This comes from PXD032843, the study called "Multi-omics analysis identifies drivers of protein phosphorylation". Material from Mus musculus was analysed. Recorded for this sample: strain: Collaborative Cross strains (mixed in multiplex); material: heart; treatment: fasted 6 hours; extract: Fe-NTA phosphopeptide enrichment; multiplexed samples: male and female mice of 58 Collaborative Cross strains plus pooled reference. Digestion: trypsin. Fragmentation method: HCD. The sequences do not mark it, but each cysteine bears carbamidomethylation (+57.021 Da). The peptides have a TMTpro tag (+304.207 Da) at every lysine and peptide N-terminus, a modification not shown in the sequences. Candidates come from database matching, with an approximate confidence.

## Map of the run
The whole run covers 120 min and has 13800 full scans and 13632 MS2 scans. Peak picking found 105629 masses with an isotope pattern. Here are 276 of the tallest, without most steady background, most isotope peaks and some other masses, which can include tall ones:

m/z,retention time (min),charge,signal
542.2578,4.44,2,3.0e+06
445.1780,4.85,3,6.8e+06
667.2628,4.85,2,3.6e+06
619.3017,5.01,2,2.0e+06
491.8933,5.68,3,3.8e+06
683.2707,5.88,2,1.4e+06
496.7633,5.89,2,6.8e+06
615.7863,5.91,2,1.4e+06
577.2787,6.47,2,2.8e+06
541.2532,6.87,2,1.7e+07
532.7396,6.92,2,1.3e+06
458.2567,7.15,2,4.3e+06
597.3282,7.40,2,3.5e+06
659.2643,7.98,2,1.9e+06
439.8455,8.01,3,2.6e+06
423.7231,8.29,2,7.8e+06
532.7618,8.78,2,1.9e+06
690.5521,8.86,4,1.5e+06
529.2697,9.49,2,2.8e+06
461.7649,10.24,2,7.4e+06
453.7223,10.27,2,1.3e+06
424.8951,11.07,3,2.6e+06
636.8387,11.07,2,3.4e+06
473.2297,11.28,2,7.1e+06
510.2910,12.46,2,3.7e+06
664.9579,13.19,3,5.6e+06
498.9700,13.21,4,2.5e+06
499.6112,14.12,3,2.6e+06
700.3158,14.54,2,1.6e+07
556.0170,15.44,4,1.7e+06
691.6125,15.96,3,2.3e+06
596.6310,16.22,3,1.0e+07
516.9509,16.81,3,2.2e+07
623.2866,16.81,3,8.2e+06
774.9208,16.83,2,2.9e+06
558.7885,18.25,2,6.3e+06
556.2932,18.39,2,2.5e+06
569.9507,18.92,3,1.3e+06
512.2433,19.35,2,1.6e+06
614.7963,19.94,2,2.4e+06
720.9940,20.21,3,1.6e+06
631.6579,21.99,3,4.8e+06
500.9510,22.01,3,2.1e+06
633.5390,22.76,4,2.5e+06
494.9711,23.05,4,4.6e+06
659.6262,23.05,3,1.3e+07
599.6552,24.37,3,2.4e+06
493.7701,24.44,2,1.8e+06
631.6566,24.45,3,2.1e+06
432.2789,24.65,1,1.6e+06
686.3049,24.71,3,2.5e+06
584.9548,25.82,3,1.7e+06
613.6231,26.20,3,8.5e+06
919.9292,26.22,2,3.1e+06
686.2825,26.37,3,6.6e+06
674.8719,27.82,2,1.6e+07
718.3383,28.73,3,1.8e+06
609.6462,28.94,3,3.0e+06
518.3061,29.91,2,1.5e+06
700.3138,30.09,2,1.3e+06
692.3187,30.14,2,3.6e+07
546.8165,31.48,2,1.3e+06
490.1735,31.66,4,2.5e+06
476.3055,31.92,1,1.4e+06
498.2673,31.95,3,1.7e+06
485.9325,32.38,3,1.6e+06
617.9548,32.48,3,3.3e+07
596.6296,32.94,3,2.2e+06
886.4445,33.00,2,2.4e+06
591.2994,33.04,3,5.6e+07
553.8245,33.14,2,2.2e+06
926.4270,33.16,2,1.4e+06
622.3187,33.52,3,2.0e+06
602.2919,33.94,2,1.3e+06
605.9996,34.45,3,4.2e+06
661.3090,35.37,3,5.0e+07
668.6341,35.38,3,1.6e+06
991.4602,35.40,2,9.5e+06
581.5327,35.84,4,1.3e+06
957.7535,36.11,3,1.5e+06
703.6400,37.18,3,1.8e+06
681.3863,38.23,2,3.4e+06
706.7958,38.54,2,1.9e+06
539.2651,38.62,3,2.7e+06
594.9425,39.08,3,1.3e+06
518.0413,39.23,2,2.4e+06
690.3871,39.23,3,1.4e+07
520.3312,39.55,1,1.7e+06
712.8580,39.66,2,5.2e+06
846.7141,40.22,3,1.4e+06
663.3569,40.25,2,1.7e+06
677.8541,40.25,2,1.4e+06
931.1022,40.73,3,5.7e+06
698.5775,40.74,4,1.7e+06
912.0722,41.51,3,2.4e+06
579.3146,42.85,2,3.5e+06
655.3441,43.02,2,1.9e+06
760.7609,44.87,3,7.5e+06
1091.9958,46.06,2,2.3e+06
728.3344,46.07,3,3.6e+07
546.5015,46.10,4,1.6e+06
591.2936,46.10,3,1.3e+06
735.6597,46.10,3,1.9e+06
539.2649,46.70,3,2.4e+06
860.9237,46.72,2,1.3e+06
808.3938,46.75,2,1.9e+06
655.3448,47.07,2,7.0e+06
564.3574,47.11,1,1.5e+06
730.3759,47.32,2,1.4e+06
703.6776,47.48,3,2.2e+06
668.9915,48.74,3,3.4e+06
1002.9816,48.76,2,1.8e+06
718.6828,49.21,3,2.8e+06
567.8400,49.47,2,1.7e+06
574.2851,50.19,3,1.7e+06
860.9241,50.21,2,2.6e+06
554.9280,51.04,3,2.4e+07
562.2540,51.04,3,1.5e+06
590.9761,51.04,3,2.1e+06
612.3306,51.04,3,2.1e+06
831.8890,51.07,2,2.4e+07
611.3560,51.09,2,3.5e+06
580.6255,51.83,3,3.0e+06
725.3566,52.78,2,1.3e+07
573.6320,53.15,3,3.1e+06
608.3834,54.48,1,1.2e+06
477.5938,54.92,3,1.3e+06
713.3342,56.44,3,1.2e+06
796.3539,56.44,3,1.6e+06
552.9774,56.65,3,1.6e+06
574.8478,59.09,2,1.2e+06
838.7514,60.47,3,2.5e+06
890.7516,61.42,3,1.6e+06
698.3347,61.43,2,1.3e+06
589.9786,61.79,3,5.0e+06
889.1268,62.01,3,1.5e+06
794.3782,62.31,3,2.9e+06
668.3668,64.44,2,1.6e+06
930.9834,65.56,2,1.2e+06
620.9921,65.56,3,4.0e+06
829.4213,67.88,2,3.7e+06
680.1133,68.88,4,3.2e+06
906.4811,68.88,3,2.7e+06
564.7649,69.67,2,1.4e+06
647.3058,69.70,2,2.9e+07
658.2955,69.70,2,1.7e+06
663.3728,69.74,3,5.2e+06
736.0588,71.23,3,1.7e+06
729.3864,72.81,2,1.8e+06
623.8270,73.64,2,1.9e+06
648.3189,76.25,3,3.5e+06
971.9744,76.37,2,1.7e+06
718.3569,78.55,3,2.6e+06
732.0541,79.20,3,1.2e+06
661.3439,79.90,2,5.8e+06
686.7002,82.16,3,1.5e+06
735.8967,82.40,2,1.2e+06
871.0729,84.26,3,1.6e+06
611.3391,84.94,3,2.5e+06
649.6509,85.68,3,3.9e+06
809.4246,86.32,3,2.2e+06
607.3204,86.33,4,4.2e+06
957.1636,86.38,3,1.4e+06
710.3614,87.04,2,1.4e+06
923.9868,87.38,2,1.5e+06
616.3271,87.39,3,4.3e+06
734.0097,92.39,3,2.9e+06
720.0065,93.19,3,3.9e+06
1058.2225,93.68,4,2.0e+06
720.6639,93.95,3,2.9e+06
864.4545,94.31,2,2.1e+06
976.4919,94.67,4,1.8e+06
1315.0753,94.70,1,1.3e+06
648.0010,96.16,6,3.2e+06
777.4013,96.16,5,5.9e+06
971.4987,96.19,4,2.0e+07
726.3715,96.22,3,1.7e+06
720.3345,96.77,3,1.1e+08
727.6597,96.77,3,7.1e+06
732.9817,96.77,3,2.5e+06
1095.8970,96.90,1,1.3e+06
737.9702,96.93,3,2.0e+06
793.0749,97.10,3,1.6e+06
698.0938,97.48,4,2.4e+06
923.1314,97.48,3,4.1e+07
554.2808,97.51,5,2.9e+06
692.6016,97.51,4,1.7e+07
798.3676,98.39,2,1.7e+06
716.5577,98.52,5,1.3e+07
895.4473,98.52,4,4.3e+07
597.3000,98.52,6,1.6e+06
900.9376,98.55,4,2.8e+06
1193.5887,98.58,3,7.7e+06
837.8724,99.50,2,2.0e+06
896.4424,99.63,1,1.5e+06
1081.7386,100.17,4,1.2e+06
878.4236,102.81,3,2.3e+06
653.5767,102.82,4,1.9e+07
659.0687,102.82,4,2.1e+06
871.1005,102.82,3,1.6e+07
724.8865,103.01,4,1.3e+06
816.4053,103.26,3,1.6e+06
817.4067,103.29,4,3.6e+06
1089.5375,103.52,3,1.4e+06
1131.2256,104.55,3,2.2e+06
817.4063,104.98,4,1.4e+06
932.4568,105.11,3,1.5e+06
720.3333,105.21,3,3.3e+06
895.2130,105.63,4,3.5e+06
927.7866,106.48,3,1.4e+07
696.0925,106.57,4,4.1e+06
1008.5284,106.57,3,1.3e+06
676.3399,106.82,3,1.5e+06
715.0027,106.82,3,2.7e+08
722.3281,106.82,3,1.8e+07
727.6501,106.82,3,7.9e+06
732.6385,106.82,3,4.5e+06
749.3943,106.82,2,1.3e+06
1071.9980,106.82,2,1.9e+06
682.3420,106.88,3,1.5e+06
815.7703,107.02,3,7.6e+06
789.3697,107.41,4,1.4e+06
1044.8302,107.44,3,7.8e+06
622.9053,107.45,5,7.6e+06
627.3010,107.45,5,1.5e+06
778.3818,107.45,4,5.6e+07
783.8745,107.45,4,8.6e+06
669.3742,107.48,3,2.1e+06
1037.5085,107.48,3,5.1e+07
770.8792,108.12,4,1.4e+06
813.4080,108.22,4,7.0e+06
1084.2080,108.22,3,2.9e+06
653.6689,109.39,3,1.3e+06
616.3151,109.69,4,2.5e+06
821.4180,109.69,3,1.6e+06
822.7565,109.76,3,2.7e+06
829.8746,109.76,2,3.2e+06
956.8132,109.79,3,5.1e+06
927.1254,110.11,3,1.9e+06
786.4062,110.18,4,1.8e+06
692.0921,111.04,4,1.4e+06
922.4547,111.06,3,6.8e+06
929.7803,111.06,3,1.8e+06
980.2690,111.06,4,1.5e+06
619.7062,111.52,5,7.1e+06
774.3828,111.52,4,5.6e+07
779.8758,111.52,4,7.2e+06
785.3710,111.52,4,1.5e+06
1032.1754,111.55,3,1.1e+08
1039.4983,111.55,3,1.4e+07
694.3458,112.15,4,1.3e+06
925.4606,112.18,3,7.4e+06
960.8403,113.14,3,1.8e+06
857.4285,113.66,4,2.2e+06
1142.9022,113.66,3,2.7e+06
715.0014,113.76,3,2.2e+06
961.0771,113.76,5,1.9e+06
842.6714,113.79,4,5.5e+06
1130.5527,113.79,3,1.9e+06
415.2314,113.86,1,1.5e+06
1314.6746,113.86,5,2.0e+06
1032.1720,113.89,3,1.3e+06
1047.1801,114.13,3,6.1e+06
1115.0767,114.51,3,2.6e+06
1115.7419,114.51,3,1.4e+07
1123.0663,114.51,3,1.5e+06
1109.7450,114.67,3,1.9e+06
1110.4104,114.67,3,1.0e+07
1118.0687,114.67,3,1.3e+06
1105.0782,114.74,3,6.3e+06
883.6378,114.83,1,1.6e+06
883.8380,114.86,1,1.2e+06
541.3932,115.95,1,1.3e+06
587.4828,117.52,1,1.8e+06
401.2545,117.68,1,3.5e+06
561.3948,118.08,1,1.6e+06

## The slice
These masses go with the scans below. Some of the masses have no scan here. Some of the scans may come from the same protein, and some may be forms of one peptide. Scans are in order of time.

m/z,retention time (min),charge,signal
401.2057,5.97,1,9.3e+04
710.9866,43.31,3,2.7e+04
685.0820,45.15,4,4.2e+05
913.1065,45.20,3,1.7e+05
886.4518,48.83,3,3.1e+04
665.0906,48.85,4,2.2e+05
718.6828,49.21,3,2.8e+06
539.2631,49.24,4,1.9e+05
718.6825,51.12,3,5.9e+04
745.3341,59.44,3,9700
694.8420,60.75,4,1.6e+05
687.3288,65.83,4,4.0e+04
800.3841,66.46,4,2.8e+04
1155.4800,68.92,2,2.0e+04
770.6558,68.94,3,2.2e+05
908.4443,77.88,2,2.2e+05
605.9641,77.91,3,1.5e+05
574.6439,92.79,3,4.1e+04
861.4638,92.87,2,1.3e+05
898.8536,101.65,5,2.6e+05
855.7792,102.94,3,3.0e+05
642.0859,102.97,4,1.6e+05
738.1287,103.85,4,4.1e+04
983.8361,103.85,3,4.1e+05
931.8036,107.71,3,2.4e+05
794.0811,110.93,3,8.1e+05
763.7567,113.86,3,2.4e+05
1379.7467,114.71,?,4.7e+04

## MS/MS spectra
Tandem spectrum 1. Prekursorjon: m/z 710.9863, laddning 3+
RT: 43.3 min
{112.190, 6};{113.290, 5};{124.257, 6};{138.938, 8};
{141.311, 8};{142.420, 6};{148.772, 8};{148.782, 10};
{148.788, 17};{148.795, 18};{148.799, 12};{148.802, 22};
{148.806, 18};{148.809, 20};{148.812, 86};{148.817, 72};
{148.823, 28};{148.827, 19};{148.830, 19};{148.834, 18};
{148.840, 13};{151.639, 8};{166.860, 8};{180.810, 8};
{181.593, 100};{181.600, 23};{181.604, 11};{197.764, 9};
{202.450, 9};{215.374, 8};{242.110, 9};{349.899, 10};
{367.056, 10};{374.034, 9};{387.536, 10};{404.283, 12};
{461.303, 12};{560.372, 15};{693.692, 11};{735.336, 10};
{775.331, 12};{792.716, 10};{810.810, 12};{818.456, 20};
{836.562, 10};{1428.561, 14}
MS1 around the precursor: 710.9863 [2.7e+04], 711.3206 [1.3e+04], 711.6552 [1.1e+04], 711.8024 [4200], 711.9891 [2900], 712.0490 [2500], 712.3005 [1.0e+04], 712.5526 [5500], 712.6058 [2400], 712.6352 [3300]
Annotated peaks: 404.283: b1; 461.303: b2; 560.372: b3; 775.331: y6; 818.456: b5
Assignment: VGVEELS[+79.9663]EEDQNENR - 0.90

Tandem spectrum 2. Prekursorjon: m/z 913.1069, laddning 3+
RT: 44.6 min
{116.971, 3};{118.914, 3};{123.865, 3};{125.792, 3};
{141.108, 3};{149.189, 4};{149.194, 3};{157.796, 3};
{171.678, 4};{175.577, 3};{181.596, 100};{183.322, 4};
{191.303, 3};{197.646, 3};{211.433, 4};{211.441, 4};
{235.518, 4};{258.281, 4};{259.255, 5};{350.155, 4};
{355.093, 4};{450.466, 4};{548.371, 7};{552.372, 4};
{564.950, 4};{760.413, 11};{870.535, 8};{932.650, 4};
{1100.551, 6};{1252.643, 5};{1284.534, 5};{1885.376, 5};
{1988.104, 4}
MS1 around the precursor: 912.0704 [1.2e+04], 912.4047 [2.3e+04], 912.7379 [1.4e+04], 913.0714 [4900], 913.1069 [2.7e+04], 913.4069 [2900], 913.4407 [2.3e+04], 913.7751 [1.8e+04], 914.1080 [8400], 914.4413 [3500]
Annotated peaks: 548.371: y2; 760.413: b4; 870.535: y5; 1100.551: b8
Assignment: ETPQPEGGPPS[+79.9663]PAGT[+79.9663]PPQPK - 0.60

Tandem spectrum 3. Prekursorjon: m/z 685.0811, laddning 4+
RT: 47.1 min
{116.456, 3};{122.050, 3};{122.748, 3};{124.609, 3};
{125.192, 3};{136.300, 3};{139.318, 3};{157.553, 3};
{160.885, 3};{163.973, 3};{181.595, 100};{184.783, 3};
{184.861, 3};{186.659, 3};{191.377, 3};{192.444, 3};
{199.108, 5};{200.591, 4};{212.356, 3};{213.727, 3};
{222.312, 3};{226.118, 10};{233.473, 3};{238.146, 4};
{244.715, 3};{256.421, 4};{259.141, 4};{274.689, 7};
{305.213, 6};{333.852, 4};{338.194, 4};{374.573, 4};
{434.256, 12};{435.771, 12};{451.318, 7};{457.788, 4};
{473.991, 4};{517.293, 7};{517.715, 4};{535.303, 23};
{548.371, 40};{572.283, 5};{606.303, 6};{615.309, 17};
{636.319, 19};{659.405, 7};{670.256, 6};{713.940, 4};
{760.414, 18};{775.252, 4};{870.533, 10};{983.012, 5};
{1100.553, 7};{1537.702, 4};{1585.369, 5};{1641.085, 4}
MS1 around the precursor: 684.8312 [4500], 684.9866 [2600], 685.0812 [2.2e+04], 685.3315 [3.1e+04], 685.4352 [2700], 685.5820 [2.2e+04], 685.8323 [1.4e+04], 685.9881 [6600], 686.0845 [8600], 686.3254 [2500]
Annotated peaks: 226.118: int. PAG; 274.689: y2 2+; 305.213: intact tag; 434.256: b1; 435.771: y5 2+; 451.318: y1; 517.293: b2-H2O; 535.303: b2; 548.371: y2; 659.405: y3-NH3; 760.414: b4; 870.533: y5; 1100.553: b8
Assignment: ETPQPEGGPPS[+79.9663]PAGT[+79.9663]PPQPK - 0.90

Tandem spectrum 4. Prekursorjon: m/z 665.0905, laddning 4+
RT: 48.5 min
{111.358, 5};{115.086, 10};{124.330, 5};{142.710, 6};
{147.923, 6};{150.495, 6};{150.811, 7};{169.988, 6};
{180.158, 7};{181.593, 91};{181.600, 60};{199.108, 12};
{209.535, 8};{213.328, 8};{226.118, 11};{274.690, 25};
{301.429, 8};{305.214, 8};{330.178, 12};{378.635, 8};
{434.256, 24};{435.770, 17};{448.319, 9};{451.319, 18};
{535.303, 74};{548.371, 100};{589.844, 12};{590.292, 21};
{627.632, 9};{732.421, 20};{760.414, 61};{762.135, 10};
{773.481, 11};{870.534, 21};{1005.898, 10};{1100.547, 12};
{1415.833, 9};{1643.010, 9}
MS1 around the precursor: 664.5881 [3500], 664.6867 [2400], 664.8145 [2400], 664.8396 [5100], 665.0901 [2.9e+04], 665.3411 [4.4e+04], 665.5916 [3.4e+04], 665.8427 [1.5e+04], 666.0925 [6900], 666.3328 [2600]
Compared with scan 3, this peptide measures about 79.96 Da lighter. The peaks in common include that scan's b2, b4, b8, y1, y2, y2 2+, y5 and y5 2+.
Annotated peaks: 199.108: int. TP; 226.118: int. PQ; 274.690: y2 2+; 305.214: intact tag; 434.256: b1; 435.770: y5 2+; 451.319: y1; 535.303: b2; 548.371: y2; 589.844: y9-H3PO4 2+; 732.421: a4; 760.414: b4; 773.481: y4; 870.534: y5; 1100.547: b8
Assignment: ETPQPEGGPPSPAGT[+79.9663]PPQPK - 0.65; alternatively ETPQPEGGPPS[+79.9663]PAGTPPQPK - 0.25
These differ only in where the modification sits.

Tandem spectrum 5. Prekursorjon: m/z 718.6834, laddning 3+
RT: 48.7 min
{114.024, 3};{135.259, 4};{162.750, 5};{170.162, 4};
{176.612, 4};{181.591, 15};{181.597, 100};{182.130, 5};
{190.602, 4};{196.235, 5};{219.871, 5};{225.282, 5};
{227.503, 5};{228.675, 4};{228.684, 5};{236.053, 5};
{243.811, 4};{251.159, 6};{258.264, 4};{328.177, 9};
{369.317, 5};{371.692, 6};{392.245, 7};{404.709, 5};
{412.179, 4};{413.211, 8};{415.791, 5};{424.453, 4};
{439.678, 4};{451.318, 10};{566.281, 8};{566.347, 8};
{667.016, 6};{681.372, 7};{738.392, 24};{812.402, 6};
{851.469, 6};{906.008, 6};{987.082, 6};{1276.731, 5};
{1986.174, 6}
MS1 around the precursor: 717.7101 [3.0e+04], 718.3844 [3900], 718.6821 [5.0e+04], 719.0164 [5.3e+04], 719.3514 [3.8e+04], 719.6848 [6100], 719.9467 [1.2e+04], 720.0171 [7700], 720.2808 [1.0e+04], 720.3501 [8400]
Annotated peaks: 328.177: b4-H3PO4 2+; 371.692: b5-H3PO4 2+; 392.245: b1; 451.318: y1; 566.347: y2; 681.372: y3; 738.392: y4; 851.469: y5
Assignment: SHS[+79.9663]GSTFGTGLGDDK - 0.90; alternatively SHSGS[+79.9663]TFGTGLGDDK - 0.05
These differ only in where the modification sits.

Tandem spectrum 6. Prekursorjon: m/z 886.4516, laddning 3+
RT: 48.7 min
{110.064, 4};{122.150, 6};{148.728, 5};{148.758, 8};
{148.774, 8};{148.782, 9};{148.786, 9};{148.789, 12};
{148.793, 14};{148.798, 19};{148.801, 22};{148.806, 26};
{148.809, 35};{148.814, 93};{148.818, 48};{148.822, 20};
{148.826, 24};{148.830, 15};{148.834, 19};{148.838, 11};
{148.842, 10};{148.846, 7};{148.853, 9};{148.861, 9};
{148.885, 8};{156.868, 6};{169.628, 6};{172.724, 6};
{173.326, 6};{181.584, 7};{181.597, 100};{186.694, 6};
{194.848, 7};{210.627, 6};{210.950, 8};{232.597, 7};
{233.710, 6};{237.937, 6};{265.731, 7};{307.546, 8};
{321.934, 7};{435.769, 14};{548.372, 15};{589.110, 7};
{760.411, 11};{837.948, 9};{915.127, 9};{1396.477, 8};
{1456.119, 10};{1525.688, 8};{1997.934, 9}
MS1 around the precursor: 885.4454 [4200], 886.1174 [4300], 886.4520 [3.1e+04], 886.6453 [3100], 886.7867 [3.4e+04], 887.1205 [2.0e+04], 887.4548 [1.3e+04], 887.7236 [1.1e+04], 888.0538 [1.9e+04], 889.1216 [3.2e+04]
Annotated peaks: 435.769: y5 2+; 548.372: y2; 760.411: b4
Assignment: ETPQPEGGPPS[+79.9663]PAGTPPQPK - 0.25; alternatively ETPQPEGGPPSPAGT[+79.9663]PPQPK - 0.25; alternatively ET[+79.9663]PQPEGGPPSPAGTPPQPK - 0.10
These differ only in where the modification sits.

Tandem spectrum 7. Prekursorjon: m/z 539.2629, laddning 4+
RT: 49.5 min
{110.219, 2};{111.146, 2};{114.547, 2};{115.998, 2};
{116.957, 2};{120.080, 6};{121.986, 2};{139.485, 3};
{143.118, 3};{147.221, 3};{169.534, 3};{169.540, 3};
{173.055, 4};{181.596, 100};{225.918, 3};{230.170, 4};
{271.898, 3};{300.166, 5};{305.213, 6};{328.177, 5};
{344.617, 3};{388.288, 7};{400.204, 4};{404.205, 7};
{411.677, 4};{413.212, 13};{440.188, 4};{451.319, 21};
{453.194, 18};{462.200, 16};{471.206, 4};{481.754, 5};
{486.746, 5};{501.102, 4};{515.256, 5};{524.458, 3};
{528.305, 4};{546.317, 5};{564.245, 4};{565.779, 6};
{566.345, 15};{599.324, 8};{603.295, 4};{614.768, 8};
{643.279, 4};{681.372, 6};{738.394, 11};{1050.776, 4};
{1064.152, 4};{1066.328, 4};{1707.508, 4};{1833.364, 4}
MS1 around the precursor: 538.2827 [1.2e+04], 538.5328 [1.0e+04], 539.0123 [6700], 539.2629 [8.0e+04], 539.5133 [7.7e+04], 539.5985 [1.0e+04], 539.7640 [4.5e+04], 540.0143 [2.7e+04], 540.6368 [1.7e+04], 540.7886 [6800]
Same neutral mass as scan 5, at another charge. A modification may sit on another residue here, which would move the fragments between the two sites. The peaks in common include scan 5's y1, y2, y3 and y4.
Annotated peaks: 120.080: imm F; 305.213: intact tag; 328.177: b4-H3PO4 2+; 411.677: b5-H2O 2+; 451.319: y1; 462.200: b6-H2O 2+; 471.206: b6 2+; 564.245: b8-H2O 2+; 566.345: y2; 603.295: b10-H3PO4 2+; 614.768: b9-H2O 2+; 643.279: b10-H2O 2+; 681.372: y3; 738.394: y4
Assignment: S[+79.9663]HSGSTFGTGLGDDK - 0.50; alternatively SHS[+79.9663]GSTFGTGLGDDK - 0.40
These differ only in where the modification sits.

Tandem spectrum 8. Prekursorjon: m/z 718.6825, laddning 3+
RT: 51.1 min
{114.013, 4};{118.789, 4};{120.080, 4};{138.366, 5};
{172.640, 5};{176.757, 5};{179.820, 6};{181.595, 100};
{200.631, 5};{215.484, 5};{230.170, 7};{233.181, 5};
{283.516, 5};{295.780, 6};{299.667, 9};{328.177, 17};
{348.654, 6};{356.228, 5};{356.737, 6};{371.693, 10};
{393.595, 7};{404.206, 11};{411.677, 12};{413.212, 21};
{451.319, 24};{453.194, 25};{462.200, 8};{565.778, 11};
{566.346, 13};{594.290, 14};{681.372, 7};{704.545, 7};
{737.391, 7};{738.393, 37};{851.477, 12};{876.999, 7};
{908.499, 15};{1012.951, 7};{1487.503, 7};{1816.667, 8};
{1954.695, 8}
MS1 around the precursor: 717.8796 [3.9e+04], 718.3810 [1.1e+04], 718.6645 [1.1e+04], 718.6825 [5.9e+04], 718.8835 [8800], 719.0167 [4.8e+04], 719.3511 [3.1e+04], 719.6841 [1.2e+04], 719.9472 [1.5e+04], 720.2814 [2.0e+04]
Same precursor as scan 5, but 2 min later. A modification may sit on another residue here, which would move the fragments between the two sites. The peaks in common include that scan's y1, y2, y3, y4 and y5.
Annotated peaks: 120.080: imm F; 299.667: b3-H3PO4 2+; 328.177: b4-H3PO4 2+; 348.654: b3 2+; 371.693: b5-H3PO4 2+; 411.677: b5-H2O 2+; 451.319: y1; 462.200: b6-H2O 2+; 566.346: y2; 681.372: y3; 738.393: y4; 851.477: y5; 908.499: y6
Assignment: S[+79.9663]HSGSTFGTGLGDDK - 0.80; alternatively SHS[+79.9663]GSTFGTGLGDDK - 0.15
These differ only in where the modification sits.

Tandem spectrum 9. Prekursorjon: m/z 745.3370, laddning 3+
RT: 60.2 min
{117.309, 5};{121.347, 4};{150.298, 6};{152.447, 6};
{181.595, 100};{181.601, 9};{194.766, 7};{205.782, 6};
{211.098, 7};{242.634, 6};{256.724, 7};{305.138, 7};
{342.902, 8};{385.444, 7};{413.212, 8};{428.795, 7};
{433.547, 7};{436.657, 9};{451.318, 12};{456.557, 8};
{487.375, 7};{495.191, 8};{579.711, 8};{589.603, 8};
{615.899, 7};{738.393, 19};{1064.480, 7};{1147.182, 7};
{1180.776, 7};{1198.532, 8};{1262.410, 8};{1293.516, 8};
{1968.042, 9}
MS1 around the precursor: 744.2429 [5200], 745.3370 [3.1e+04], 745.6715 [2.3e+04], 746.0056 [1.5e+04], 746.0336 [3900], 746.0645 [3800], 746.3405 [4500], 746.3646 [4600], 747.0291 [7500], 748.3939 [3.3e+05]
Annotated peaks: 305.138: b2 2+; 451.318: y1; 738.393: y4
Assignment: S[+79.9663]HSGS[+79.9663]TFGTGLGDDK - 0.10; alternatively S[+79.9663]HS[+79.9663]GSTFGTGLGDDK - 0.10; alternatively S[+79.9663]HSGSTFGT[+79.9663]GLGDDK - 0.10; alternatively S[+79.9663]HSGST[+79.9663]FGTGLGDDK - 0.05
These differ only in where the modification sits.

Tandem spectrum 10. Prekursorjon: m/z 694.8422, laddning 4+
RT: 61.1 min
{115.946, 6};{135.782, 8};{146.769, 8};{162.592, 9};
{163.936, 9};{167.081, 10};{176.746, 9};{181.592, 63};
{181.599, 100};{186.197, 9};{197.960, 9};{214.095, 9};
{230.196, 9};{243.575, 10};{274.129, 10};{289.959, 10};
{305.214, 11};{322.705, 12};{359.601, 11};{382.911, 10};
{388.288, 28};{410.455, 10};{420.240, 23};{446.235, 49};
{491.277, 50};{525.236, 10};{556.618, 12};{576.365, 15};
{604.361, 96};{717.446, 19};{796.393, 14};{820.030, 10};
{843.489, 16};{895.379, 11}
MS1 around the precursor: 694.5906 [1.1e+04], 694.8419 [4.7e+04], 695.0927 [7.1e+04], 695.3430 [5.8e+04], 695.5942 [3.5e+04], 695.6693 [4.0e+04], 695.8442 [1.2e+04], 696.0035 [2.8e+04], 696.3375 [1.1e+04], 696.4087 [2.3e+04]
Annotated peaks: 305.214: intact tag; 420.240: b1; 446.235: y4; 491.277: b2; 576.365: a3; 604.361: b3; 717.446: b4; 796.393: y8-H3PO4; 843.489: b6-H2O
Assignment: DALLGSNPNKPS[+79.9663]PPSS[+79.9663]PSSR - 0.55; alternatively DALLGS[+79.9663]NPNKPSPPSS[+79.9663]PSSR - 0.20; alternatively DALLGSNPNKPS[+79.9663]PPS[+79.9663]SPSSR - 0.10
These differ only in where the modification sits.

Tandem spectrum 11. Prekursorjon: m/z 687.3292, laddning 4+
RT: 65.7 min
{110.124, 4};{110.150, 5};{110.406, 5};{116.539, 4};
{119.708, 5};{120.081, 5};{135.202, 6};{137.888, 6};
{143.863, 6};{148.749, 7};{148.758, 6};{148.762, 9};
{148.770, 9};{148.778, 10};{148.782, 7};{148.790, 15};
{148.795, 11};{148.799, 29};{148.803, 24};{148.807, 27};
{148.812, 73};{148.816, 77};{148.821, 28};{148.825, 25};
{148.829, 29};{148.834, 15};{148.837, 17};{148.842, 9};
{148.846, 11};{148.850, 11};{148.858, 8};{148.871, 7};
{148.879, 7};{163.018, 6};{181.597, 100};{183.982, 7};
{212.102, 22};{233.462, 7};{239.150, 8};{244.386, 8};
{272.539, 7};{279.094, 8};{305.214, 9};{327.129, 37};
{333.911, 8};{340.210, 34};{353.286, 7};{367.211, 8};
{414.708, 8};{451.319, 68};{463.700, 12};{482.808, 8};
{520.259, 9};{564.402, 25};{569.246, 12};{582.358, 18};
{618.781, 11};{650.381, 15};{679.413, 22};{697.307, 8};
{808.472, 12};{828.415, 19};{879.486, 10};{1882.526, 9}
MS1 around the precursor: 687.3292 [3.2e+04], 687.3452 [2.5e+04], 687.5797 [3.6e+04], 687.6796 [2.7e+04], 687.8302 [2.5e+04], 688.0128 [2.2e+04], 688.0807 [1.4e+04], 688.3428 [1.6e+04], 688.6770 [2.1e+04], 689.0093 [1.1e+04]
Annotated peaks: 120.081: imm F; 305.214: intact tag; 327.129: int. PND; 340.210: y3 2+; 414.708: b5-H3PO4 2+; 451.319: y1; 463.700: b5 2+; 520.259: b7-H3PO4 2+; 569.246: b7 2+; 582.358: y2; 618.781: b8 2+; 679.413: y3; 828.415: b5-H3PO4
Assignment: SHS[+79.9663]TEPNVSSFPNDPSPMK - 0.55; alternatively SHST[+79.9663]EPNVSSFPNDPSPMK - 0.20; alternatively S[+79.9663]HSTEPNVSSFPNDPSPMK - 0.15
These differ only in where the modification sits.

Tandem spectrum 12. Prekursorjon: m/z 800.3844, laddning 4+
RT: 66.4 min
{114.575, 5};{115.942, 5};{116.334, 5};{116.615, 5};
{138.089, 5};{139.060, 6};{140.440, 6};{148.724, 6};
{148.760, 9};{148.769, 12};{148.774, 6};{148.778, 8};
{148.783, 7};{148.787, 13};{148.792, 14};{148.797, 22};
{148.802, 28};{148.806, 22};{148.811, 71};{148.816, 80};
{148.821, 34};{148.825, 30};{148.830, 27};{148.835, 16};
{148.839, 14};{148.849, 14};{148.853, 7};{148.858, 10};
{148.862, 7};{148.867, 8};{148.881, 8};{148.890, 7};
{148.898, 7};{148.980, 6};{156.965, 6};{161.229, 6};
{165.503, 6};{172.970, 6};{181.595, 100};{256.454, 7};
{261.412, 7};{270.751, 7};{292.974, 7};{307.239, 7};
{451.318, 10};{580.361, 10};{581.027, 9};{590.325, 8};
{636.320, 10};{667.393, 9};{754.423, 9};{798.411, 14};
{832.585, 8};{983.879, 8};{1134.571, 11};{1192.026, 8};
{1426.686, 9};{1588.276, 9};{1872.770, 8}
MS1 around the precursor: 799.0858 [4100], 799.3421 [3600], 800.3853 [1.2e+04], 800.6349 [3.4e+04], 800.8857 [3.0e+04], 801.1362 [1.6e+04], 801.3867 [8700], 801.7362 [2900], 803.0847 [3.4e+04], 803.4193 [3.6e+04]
Annotated peaks: 451.318: y1; 580.361: y2; 636.320: b8 2+; 667.393: y3; 754.423: y4; 798.411: b11 2+; 1134.571: b7
Assignment: M[+15.9949]PETNQLHLPNPSSQADS[+79.9663]PSSEK - 0.55; alternatively M[+15.9949]PETNQLHLPNPSS[+79.9663]QADSPSSEK - 0.20; alternatively M[+15.9949]PETNQLHLPNPS[+79.9663]SQADSPSSEK - 0.15
These differ only in where the modification sits.

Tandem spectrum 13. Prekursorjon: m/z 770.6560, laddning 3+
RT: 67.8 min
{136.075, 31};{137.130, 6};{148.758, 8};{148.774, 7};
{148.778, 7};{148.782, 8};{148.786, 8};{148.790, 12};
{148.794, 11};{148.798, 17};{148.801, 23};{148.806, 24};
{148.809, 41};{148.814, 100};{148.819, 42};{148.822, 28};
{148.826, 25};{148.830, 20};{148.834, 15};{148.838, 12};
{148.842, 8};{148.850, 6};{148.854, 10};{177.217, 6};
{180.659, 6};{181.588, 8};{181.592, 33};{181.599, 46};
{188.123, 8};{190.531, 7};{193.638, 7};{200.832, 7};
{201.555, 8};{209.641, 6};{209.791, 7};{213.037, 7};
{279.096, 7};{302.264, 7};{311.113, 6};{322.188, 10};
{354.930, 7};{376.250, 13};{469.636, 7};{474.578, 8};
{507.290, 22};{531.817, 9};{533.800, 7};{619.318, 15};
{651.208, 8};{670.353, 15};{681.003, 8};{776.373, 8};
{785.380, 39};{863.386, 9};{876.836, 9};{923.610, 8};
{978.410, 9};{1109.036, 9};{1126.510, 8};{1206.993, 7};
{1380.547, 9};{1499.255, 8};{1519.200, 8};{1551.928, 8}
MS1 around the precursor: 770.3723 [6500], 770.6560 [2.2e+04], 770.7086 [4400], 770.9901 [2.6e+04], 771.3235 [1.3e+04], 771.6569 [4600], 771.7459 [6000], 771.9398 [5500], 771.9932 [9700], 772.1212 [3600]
Annotated peaks: 136.075: imm Y; 322.188: y2; 376.250: b1; 507.290: b2; 619.318: y5-H3PO4; 670.353: b3; 785.380: b4; 863.386: y7-H3PO4; 978.410: y8-H3PO4
Assignment: AMYDYSAQDEDEVS[+79.9663]FR - 0.95

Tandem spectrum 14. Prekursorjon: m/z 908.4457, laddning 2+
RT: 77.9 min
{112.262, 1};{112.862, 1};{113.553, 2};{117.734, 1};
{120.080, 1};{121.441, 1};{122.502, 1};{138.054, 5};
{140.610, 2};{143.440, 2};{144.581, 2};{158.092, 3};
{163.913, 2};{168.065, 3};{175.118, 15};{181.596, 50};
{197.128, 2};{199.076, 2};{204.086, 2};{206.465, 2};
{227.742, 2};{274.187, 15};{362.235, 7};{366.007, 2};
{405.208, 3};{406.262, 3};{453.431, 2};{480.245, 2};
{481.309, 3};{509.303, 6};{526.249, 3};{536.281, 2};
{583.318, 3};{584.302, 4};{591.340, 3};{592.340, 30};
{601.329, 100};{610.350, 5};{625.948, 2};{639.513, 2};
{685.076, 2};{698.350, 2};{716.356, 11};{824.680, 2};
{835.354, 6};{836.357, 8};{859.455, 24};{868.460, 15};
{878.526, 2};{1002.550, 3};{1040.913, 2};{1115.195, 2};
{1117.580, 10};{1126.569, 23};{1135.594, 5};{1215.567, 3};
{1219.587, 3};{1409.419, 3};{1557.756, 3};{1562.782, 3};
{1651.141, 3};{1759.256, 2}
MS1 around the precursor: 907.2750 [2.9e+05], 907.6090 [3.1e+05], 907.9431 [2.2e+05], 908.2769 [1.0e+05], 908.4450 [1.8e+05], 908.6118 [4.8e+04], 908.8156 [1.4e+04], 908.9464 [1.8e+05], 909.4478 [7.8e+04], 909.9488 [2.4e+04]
Annotated peaks: 120.080: imm F; 158.092: y1-NH3; 175.118: y1; 197.128: int. PV; 362.235: b1; 405.208: y3; 481.309: a2; 509.303: b2; 526.249: int. PVVDD; 583.318: y5-H2O; 584.302: y5-NH3; 592.340: b3-H3PO4; 601.329: y5; 698.350: y6-H2O; 716.356: y6; 859.455: precursor-H3PO4 2+; 1002.550: b7-H3PO4; 1117.580: b8-H3PO4; 1126.569: y10; 1215.567: b8
Assignment: GFT[+79.9663]PVVDDPVTER - 0.99

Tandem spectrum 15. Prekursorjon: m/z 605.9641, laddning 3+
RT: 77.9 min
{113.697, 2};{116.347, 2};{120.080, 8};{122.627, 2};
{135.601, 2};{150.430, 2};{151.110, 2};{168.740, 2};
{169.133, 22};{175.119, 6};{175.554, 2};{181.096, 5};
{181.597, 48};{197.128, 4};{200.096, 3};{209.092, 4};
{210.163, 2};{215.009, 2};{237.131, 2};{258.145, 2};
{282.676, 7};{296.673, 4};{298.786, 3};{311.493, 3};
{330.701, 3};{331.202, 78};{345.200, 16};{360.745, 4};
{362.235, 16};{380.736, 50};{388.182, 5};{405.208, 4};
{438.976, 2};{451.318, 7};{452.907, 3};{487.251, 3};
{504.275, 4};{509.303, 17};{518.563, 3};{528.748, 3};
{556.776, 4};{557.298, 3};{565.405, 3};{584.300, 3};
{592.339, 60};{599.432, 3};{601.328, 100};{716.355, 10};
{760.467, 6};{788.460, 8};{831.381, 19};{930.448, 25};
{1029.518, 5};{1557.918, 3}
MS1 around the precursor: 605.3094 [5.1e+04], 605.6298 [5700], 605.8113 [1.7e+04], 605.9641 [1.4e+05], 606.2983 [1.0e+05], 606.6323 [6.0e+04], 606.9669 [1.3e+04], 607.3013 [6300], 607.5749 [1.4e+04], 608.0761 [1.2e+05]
The same neutral mass as scan 14, at another charge and at about the same time. Shared peaks include that scan's b1, b2, y1, y3, y5 and y6.
Annotated peaks: 120.080: imm F; 169.133: int. PV-CO; 175.119: y1; 197.128: int. PV; 362.235: b1; 388.182: y3-NH3; 405.208: y3; 487.251: y4-NH3; 504.275: y4; 509.303: b2; 584.300: y5-NH3; 592.339: b3-H3PO4; 601.328: y5; 716.355: y6; 788.460: b5-H3PO4; 831.381: y7; 930.448: y8; 1029.518: y9
Assignment: GFT[+79.9663]PVVDDPVTER - 0.99

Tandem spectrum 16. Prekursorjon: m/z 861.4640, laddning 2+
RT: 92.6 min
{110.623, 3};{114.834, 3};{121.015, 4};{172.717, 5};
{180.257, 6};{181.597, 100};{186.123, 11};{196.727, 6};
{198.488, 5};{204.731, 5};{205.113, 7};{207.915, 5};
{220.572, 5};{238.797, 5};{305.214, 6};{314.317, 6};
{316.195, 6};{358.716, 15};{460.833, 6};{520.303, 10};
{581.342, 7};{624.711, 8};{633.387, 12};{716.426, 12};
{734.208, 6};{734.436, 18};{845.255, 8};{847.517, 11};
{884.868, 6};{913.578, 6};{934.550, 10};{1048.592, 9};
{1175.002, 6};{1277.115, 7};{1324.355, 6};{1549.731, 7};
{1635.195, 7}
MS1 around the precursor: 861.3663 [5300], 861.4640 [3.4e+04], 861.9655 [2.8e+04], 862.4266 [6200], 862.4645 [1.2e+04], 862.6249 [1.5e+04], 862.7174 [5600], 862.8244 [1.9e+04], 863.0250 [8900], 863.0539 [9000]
Annotated peaks: 305.214: intact tag; 520.303: b2; 633.387: b3; 716.426: b4-H2O; 734.436: b4; 847.517: b5; 934.550: b6; 1048.592: b7
Assignment: SQLTISNLDVNVD - 0.99

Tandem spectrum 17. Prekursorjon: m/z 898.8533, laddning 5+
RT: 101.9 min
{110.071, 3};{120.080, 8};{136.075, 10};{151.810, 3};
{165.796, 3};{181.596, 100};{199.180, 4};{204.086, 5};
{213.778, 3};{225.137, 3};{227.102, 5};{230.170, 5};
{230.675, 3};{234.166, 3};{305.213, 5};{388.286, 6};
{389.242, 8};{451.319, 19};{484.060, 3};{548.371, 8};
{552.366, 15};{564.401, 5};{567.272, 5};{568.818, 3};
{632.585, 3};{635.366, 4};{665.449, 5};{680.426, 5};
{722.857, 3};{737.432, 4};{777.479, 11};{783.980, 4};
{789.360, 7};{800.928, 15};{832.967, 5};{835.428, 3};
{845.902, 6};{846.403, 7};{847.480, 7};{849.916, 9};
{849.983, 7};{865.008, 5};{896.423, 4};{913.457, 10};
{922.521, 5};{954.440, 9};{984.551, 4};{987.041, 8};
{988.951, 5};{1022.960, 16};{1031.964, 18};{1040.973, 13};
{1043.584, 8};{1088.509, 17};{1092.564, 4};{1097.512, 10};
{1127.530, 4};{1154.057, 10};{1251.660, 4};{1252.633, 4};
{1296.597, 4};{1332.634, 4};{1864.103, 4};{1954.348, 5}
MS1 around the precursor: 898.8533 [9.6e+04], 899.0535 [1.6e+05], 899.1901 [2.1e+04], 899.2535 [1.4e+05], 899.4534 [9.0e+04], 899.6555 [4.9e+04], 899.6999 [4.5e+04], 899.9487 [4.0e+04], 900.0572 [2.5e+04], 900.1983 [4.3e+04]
Annotated peaks: 110.071: imm H; 136.075: imm Y; 305.213: intact tag; 389.242: y4 2+; 451.319: y1; 552.366: y2; 635.366: b4; 680.426: y3; 777.479: y4; 789.360: b12 2+; 845.902: b13 2+; 846.403: b13 2+ iso1; 865.008: y10-H3PO4 2+; 896.423: b14 2+; 913.457: b6; 922.521: y11-H3PO4 2+; 987.041: y12-H3PO4 2+; 1031.964: b17-H2O 2+; 1040.973: b17 2+; 1043.584: y13-H3PO4 2+; 1088.509: b18-H2O 2+; 1092.564: y13 2+; 1097.512: b18 2+; 1154.057: b19 2+; 1296.597: b9; 1332.634: b22 2+
Assignment: TASAYDYGYSHGLTDSSLLLEDYSSKLS[+79.9663]PQTK - 0.65; alternatively TASAYDYGYSHGLTDSSLLLEDYS[+79.9663]SKLSPQTK - 0.15; alternatively TASAYDYGYSHGLTDSSLLLEDYSS[+79.9663]KLSPQTK - 0.15
These differ only in where the modification sits.

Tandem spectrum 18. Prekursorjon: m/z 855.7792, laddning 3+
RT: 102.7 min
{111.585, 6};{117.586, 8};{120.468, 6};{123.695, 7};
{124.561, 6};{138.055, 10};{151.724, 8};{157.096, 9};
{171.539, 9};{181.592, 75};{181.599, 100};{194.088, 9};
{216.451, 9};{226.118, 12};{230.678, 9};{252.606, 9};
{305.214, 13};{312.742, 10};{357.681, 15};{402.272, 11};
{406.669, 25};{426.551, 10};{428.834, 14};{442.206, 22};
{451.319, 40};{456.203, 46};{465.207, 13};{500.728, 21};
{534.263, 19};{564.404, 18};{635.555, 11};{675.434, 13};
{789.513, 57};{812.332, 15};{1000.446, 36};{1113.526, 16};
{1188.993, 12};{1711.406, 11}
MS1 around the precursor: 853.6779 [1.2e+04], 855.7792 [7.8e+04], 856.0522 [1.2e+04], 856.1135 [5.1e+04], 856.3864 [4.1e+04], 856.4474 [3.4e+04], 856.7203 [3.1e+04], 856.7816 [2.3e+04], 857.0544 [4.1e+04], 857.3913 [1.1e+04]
Annotated peaks: 305.214: intact tag; 451.319: y1; 534.263: b2-H3PO4; 564.404: y2; 675.434: y3-NH3; 789.513: y4; 812.332: b4-H2O; 1000.446: b6; 1113.526: b7
Assignment: CS[+79.9663]PTVALVEFSSNPQLK - 0.90

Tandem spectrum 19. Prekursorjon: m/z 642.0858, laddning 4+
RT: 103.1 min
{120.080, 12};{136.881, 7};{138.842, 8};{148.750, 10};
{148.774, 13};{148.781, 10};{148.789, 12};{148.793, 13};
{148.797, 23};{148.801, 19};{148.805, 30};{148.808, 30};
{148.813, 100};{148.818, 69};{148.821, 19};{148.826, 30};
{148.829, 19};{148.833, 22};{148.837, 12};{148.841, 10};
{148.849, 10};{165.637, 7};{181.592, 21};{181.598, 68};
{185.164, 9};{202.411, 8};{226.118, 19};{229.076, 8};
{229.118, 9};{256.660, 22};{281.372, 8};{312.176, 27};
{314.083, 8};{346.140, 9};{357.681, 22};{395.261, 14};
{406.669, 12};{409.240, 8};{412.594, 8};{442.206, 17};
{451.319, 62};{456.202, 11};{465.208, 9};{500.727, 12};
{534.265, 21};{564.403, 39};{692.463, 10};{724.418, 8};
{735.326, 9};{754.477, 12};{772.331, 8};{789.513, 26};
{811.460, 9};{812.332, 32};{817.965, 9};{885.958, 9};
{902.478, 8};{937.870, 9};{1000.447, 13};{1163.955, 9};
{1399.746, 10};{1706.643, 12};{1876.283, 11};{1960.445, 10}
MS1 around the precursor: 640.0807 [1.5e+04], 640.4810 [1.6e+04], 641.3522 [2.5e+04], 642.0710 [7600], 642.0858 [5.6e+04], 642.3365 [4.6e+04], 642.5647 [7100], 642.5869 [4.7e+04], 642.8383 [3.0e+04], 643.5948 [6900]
The same neutral mass as scan 18, in a different charge state and at about the same time. Recurring here: scan 18's b6, y1, y2 and y4.
Annotated peaks: 120.080: imm F; 395.261: y4 2+; 451.319: y1; 534.265: b2-H3PO4; 564.403: y2; 692.463: y3; 789.513: y4; 812.332: b4-H2O; 902.478: b6-H3PO4; 1000.447: b6
Assignment: CS[+79.9663]PTVALVEFSSNPQLK - 0.90

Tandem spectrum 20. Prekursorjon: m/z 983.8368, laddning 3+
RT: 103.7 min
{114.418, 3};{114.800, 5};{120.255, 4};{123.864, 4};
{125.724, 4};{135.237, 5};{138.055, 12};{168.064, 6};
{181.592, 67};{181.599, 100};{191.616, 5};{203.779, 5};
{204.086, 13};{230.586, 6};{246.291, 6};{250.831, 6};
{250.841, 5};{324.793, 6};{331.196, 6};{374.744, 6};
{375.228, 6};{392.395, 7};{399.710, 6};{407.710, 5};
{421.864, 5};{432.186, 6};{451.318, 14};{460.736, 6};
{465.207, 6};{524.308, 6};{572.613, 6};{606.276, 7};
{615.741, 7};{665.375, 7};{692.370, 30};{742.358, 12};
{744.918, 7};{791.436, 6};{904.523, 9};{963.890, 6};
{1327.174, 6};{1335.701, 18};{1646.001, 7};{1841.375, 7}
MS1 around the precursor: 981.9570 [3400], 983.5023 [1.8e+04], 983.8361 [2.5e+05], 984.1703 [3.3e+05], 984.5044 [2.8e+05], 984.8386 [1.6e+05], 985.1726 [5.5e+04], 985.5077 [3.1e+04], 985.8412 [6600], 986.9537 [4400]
Annotated peaks: 465.207: y4-NH3; 524.308: b7 2+; 692.370: y6; 742.358: b11-H2O 2+; 791.436: y7; 904.523: y8; 1335.701: y12
Assignment: RSLLSGEETGS[+79.9663]LPGNYLVPIYSGR - 0.35; alternatively RSLLSGEET[+79.9663]GSLPGNYLVPIYSGR - 0.20
These differ only in where the modification sits.

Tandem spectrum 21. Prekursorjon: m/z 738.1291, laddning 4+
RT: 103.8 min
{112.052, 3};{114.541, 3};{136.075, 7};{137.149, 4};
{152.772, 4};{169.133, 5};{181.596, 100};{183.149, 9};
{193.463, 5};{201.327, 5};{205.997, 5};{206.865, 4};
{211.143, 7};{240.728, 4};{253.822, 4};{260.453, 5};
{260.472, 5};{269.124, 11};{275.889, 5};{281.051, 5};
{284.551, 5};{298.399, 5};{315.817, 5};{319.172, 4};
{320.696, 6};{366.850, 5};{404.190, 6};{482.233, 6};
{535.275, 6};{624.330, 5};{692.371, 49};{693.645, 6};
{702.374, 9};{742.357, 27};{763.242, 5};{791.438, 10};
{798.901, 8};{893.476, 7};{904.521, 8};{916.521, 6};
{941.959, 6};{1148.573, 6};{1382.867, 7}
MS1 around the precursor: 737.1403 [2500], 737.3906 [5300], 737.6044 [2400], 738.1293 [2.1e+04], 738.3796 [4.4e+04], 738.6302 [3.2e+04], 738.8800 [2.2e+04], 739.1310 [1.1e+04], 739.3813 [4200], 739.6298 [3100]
Annotated peaks: 136.075: imm Y; 269.124: int. PGN; 319.172: y3; 482.233: y4; 692.371: y6; 702.374: b11-H3PO4 2+; 742.357: b11-H2O 2+; 791.438: y7; 798.901: b12-H2O 2+; 904.521: y8; 941.959: b15 2+
Assignment: RSLLS[+79.9663]GEETGSLPGNYLVPIYSGR - 0.30; alternatively RSLLSGEETGS[+79.9663]LPGNYLVPIYSGR - 0.30; alternatively RSLLSGEET[+79.9663]GSLPGNYLVPIYSGR - 0.15; alternatively RS[+79.9663]LLSGEETGSLPGNYLVPIYSGR - 0.10
These differ only in where the modification sits.

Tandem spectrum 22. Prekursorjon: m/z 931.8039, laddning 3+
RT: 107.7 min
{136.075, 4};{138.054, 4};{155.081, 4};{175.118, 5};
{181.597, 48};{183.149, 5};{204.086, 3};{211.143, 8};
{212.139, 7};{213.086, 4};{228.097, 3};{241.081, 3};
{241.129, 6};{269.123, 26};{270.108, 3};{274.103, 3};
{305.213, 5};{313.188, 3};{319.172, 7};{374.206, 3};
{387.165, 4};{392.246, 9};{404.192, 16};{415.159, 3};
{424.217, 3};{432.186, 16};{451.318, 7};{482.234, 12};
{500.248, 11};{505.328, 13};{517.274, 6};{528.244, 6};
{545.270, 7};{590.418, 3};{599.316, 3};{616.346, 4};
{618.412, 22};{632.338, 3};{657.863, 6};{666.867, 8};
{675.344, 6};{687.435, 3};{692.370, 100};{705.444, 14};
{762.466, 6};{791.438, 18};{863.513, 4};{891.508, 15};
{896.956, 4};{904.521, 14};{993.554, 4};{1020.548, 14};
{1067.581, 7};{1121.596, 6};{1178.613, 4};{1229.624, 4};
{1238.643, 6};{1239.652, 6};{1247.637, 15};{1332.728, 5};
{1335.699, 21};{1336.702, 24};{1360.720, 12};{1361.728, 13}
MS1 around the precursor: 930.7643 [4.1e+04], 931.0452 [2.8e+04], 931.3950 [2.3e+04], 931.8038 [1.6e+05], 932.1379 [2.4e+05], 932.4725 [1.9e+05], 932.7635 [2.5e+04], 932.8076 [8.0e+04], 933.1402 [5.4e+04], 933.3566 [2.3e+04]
Annotated peaks: 136.075: imm Y; 155.081: int. PG; 175.118: y1; 183.149: int. LP-CO; 211.143: int. LP; 269.123: int. PGN; 274.103: int. SGE; 305.213: intact tag; 319.172: y3; 374.206: int. PIY; 392.246: b1; 432.186: int. PGNY; 482.234: y4; 505.328: b2; 545.270: int. PGNYL; 590.418: a3; 618.412: b3; 675.344: y6-NH3; 687.435: b4-H2O; 692.370: y6; 705.444: b4; 762.466: b5; 791.438: y7; 863.513: a6; 891.508: b6; 904.521: y8; 1020.548: b7; 1067.581: y9; 1121.596: b8; 1178.613: b9; 1238.643: y11; 1239.652: y11 iso1; 1247.637: b10-H3PO4; 1335.699: y12; 1336.702: y12 iso1; 1360.720: b11-H3PO4; 1361.728: b11-H3PO4 iso1
Assignment: SLLSGEETGS[+79.9663]LPGNYLVPIYSGR - 0.99

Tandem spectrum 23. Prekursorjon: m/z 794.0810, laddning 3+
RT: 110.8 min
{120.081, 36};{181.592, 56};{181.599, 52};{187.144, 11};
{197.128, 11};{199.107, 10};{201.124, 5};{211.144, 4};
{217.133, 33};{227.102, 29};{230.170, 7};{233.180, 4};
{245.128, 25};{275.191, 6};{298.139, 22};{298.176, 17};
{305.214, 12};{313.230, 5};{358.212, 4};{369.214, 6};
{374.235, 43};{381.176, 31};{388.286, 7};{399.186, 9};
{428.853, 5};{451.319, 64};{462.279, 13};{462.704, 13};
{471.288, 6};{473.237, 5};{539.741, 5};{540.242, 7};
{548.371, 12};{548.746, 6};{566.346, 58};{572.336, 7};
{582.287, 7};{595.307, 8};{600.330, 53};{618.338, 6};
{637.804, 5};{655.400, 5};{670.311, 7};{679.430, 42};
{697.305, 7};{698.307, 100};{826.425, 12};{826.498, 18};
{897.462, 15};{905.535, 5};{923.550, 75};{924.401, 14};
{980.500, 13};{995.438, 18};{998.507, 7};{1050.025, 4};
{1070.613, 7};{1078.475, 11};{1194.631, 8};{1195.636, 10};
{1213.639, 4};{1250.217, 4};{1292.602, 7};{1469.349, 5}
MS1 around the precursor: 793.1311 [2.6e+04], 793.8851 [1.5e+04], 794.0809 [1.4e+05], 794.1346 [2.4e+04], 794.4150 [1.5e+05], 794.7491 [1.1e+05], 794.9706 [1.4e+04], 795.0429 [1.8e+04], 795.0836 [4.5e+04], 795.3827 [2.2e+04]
Annotated peaks: 120.081: imm F; 199.107: int. PE-CO; 217.133: int. FP-CO; 227.102: int. PE; 245.128: int. FP; 298.139: int. PEA; 305.214: intact tag; 358.212: int. PFL; 399.186: int. PEAT; 451.319: y1; 462.279: y5 2+; 471.288: b2-H3PO4; 473.237: int. PFLD; 566.346: y2; 600.330: b3-H3PO4; 670.311: a3; 679.430: y3; 698.307: b3; 826.425: b5-H3PO4; 826.498: y4; 897.462: b6-H3PO4; 905.535: y5-H2O; 923.550: y5; 924.401: b5; 995.438: b6; 998.507: b7-H3PO4; 1070.613: y6; 1078.475: b7-H2O; 1292.602: b9-H2O
Assignment: S[+79.9663]PEPEATLTFPFLDK - 0.99

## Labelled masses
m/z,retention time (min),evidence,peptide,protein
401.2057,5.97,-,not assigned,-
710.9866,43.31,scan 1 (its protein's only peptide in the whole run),VGVEELS[+79.9663]EEDQNENR,Slc9a7 (rests on one peptide)
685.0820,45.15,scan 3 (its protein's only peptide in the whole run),ETPQPEGGPPS[+79.9663]PAGT[+79.9663]PPQPK,Jph2 (rests on one peptide)
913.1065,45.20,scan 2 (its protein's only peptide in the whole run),ETPQPEGGPPS[+79.9663]PAGT[+79.9663]PPQPK (uncertain),"Jph2, if the peptide is right (rests on one peptide)"
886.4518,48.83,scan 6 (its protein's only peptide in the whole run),ETPQPEGGPPS[+79.9663]PAGTPPQPK (only a guess),"Jph2, if the peptide is right (rests on one peptide)"
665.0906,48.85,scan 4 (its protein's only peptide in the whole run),ETPQPEGGPPSPAGT[+79.9663]PPQPK (site uncertain),Jph2 (rests on one peptide)
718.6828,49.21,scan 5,SHS[+79.9663]GSTFGTGLGDDK (site uncertain),Nebl
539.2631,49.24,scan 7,S[+79.9663]HSGSTFGTGLGDDK (site uncertain),Nebl
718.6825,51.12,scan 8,S[+79.9663]HSGSTFGTGLGDDK (site uncertain),Nebl
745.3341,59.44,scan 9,S[+79.9663]HSGS[+79.9663]TFGTGLGDDK (only a guess),"Nebl, if the peptide is right"
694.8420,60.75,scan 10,DALLGSNPNKPS[+79.9663]PPSS[+79.9663]PSSR (site uncertain),Myom1
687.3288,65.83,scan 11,SHS[+79.9663]TEPNVSSFPNDPSPMK (site uncertain),Limch1
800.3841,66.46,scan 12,M[+15.9949]PETNQLHLPNPSSQADS[+79.9663]PSSEK (site uncertain),Limch1
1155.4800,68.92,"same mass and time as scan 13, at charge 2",AMYDYSAQDEDEVS[+79.9663]FR,Nebl
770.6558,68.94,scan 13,AMYDYSAQDEDEVS[+79.9663]FR,Nebl
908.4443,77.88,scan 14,GFT[+79.9663]PVVDDPVTER,Nebl
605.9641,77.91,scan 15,GFT[+79.9663]PVVDDPVTER,Nebl
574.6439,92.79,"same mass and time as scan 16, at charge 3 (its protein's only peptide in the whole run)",SQLTISNLDVNVD,Bsg (rests on one peptide)
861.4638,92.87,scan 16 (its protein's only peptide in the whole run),SQLTISNLDVNVD,Bsg (rests on one peptide)
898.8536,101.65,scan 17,TASAYDYGYSHGLTDSSLLLEDYSSKLS[+79.9663]PQTK (site uncertain),Myom1
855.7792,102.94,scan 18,CS[+79.9663]PTVALVEFSSNPQLK,Limch1
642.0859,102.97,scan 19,CS[+79.9663]PTVALVEFSSNPQLK,Limch1
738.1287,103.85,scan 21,RSLLS[+79.9663]GEETGSLPGNYLVPIYSGR (site uncertain),Myom1
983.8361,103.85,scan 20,RSLLSGEETGS[+79.9663]LPGNYLVPIYSGR (only a guess),"Myom1, if the peptide is right"
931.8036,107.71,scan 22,SLLSGEETGS[+79.9663]LPGNYLVPIYSGR,Myom1
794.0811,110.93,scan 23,S[+79.9663]PEPEATLTFPFLDK,Limch1
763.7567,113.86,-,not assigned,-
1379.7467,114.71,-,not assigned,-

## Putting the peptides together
- Scans 5, 7, 8, 13, 14 and 15: 3 peptides of Nebulette (Nebl, B7ZCI2). These scans cover residues 796-808, 883-897 and 961-976 of its 1014 residues. Scan 9 may belong here too.
- Scans 10, 17, 21 and 22: 4 peptides of Myomesin-1 (Myom1, Q62234). These scans cover residues 97-128, 132-155 and 852-871 of its 1667 residues. Scan 20 may belong here too.
- Scans 11, 12, 18, 19 and 23: 4 peptides of LIM and calponin homology domains-containing protein 1 (Limch1, Q3UH68). These scans cover residues 469-487, 671-687 and 719-756 of its 1057 residues.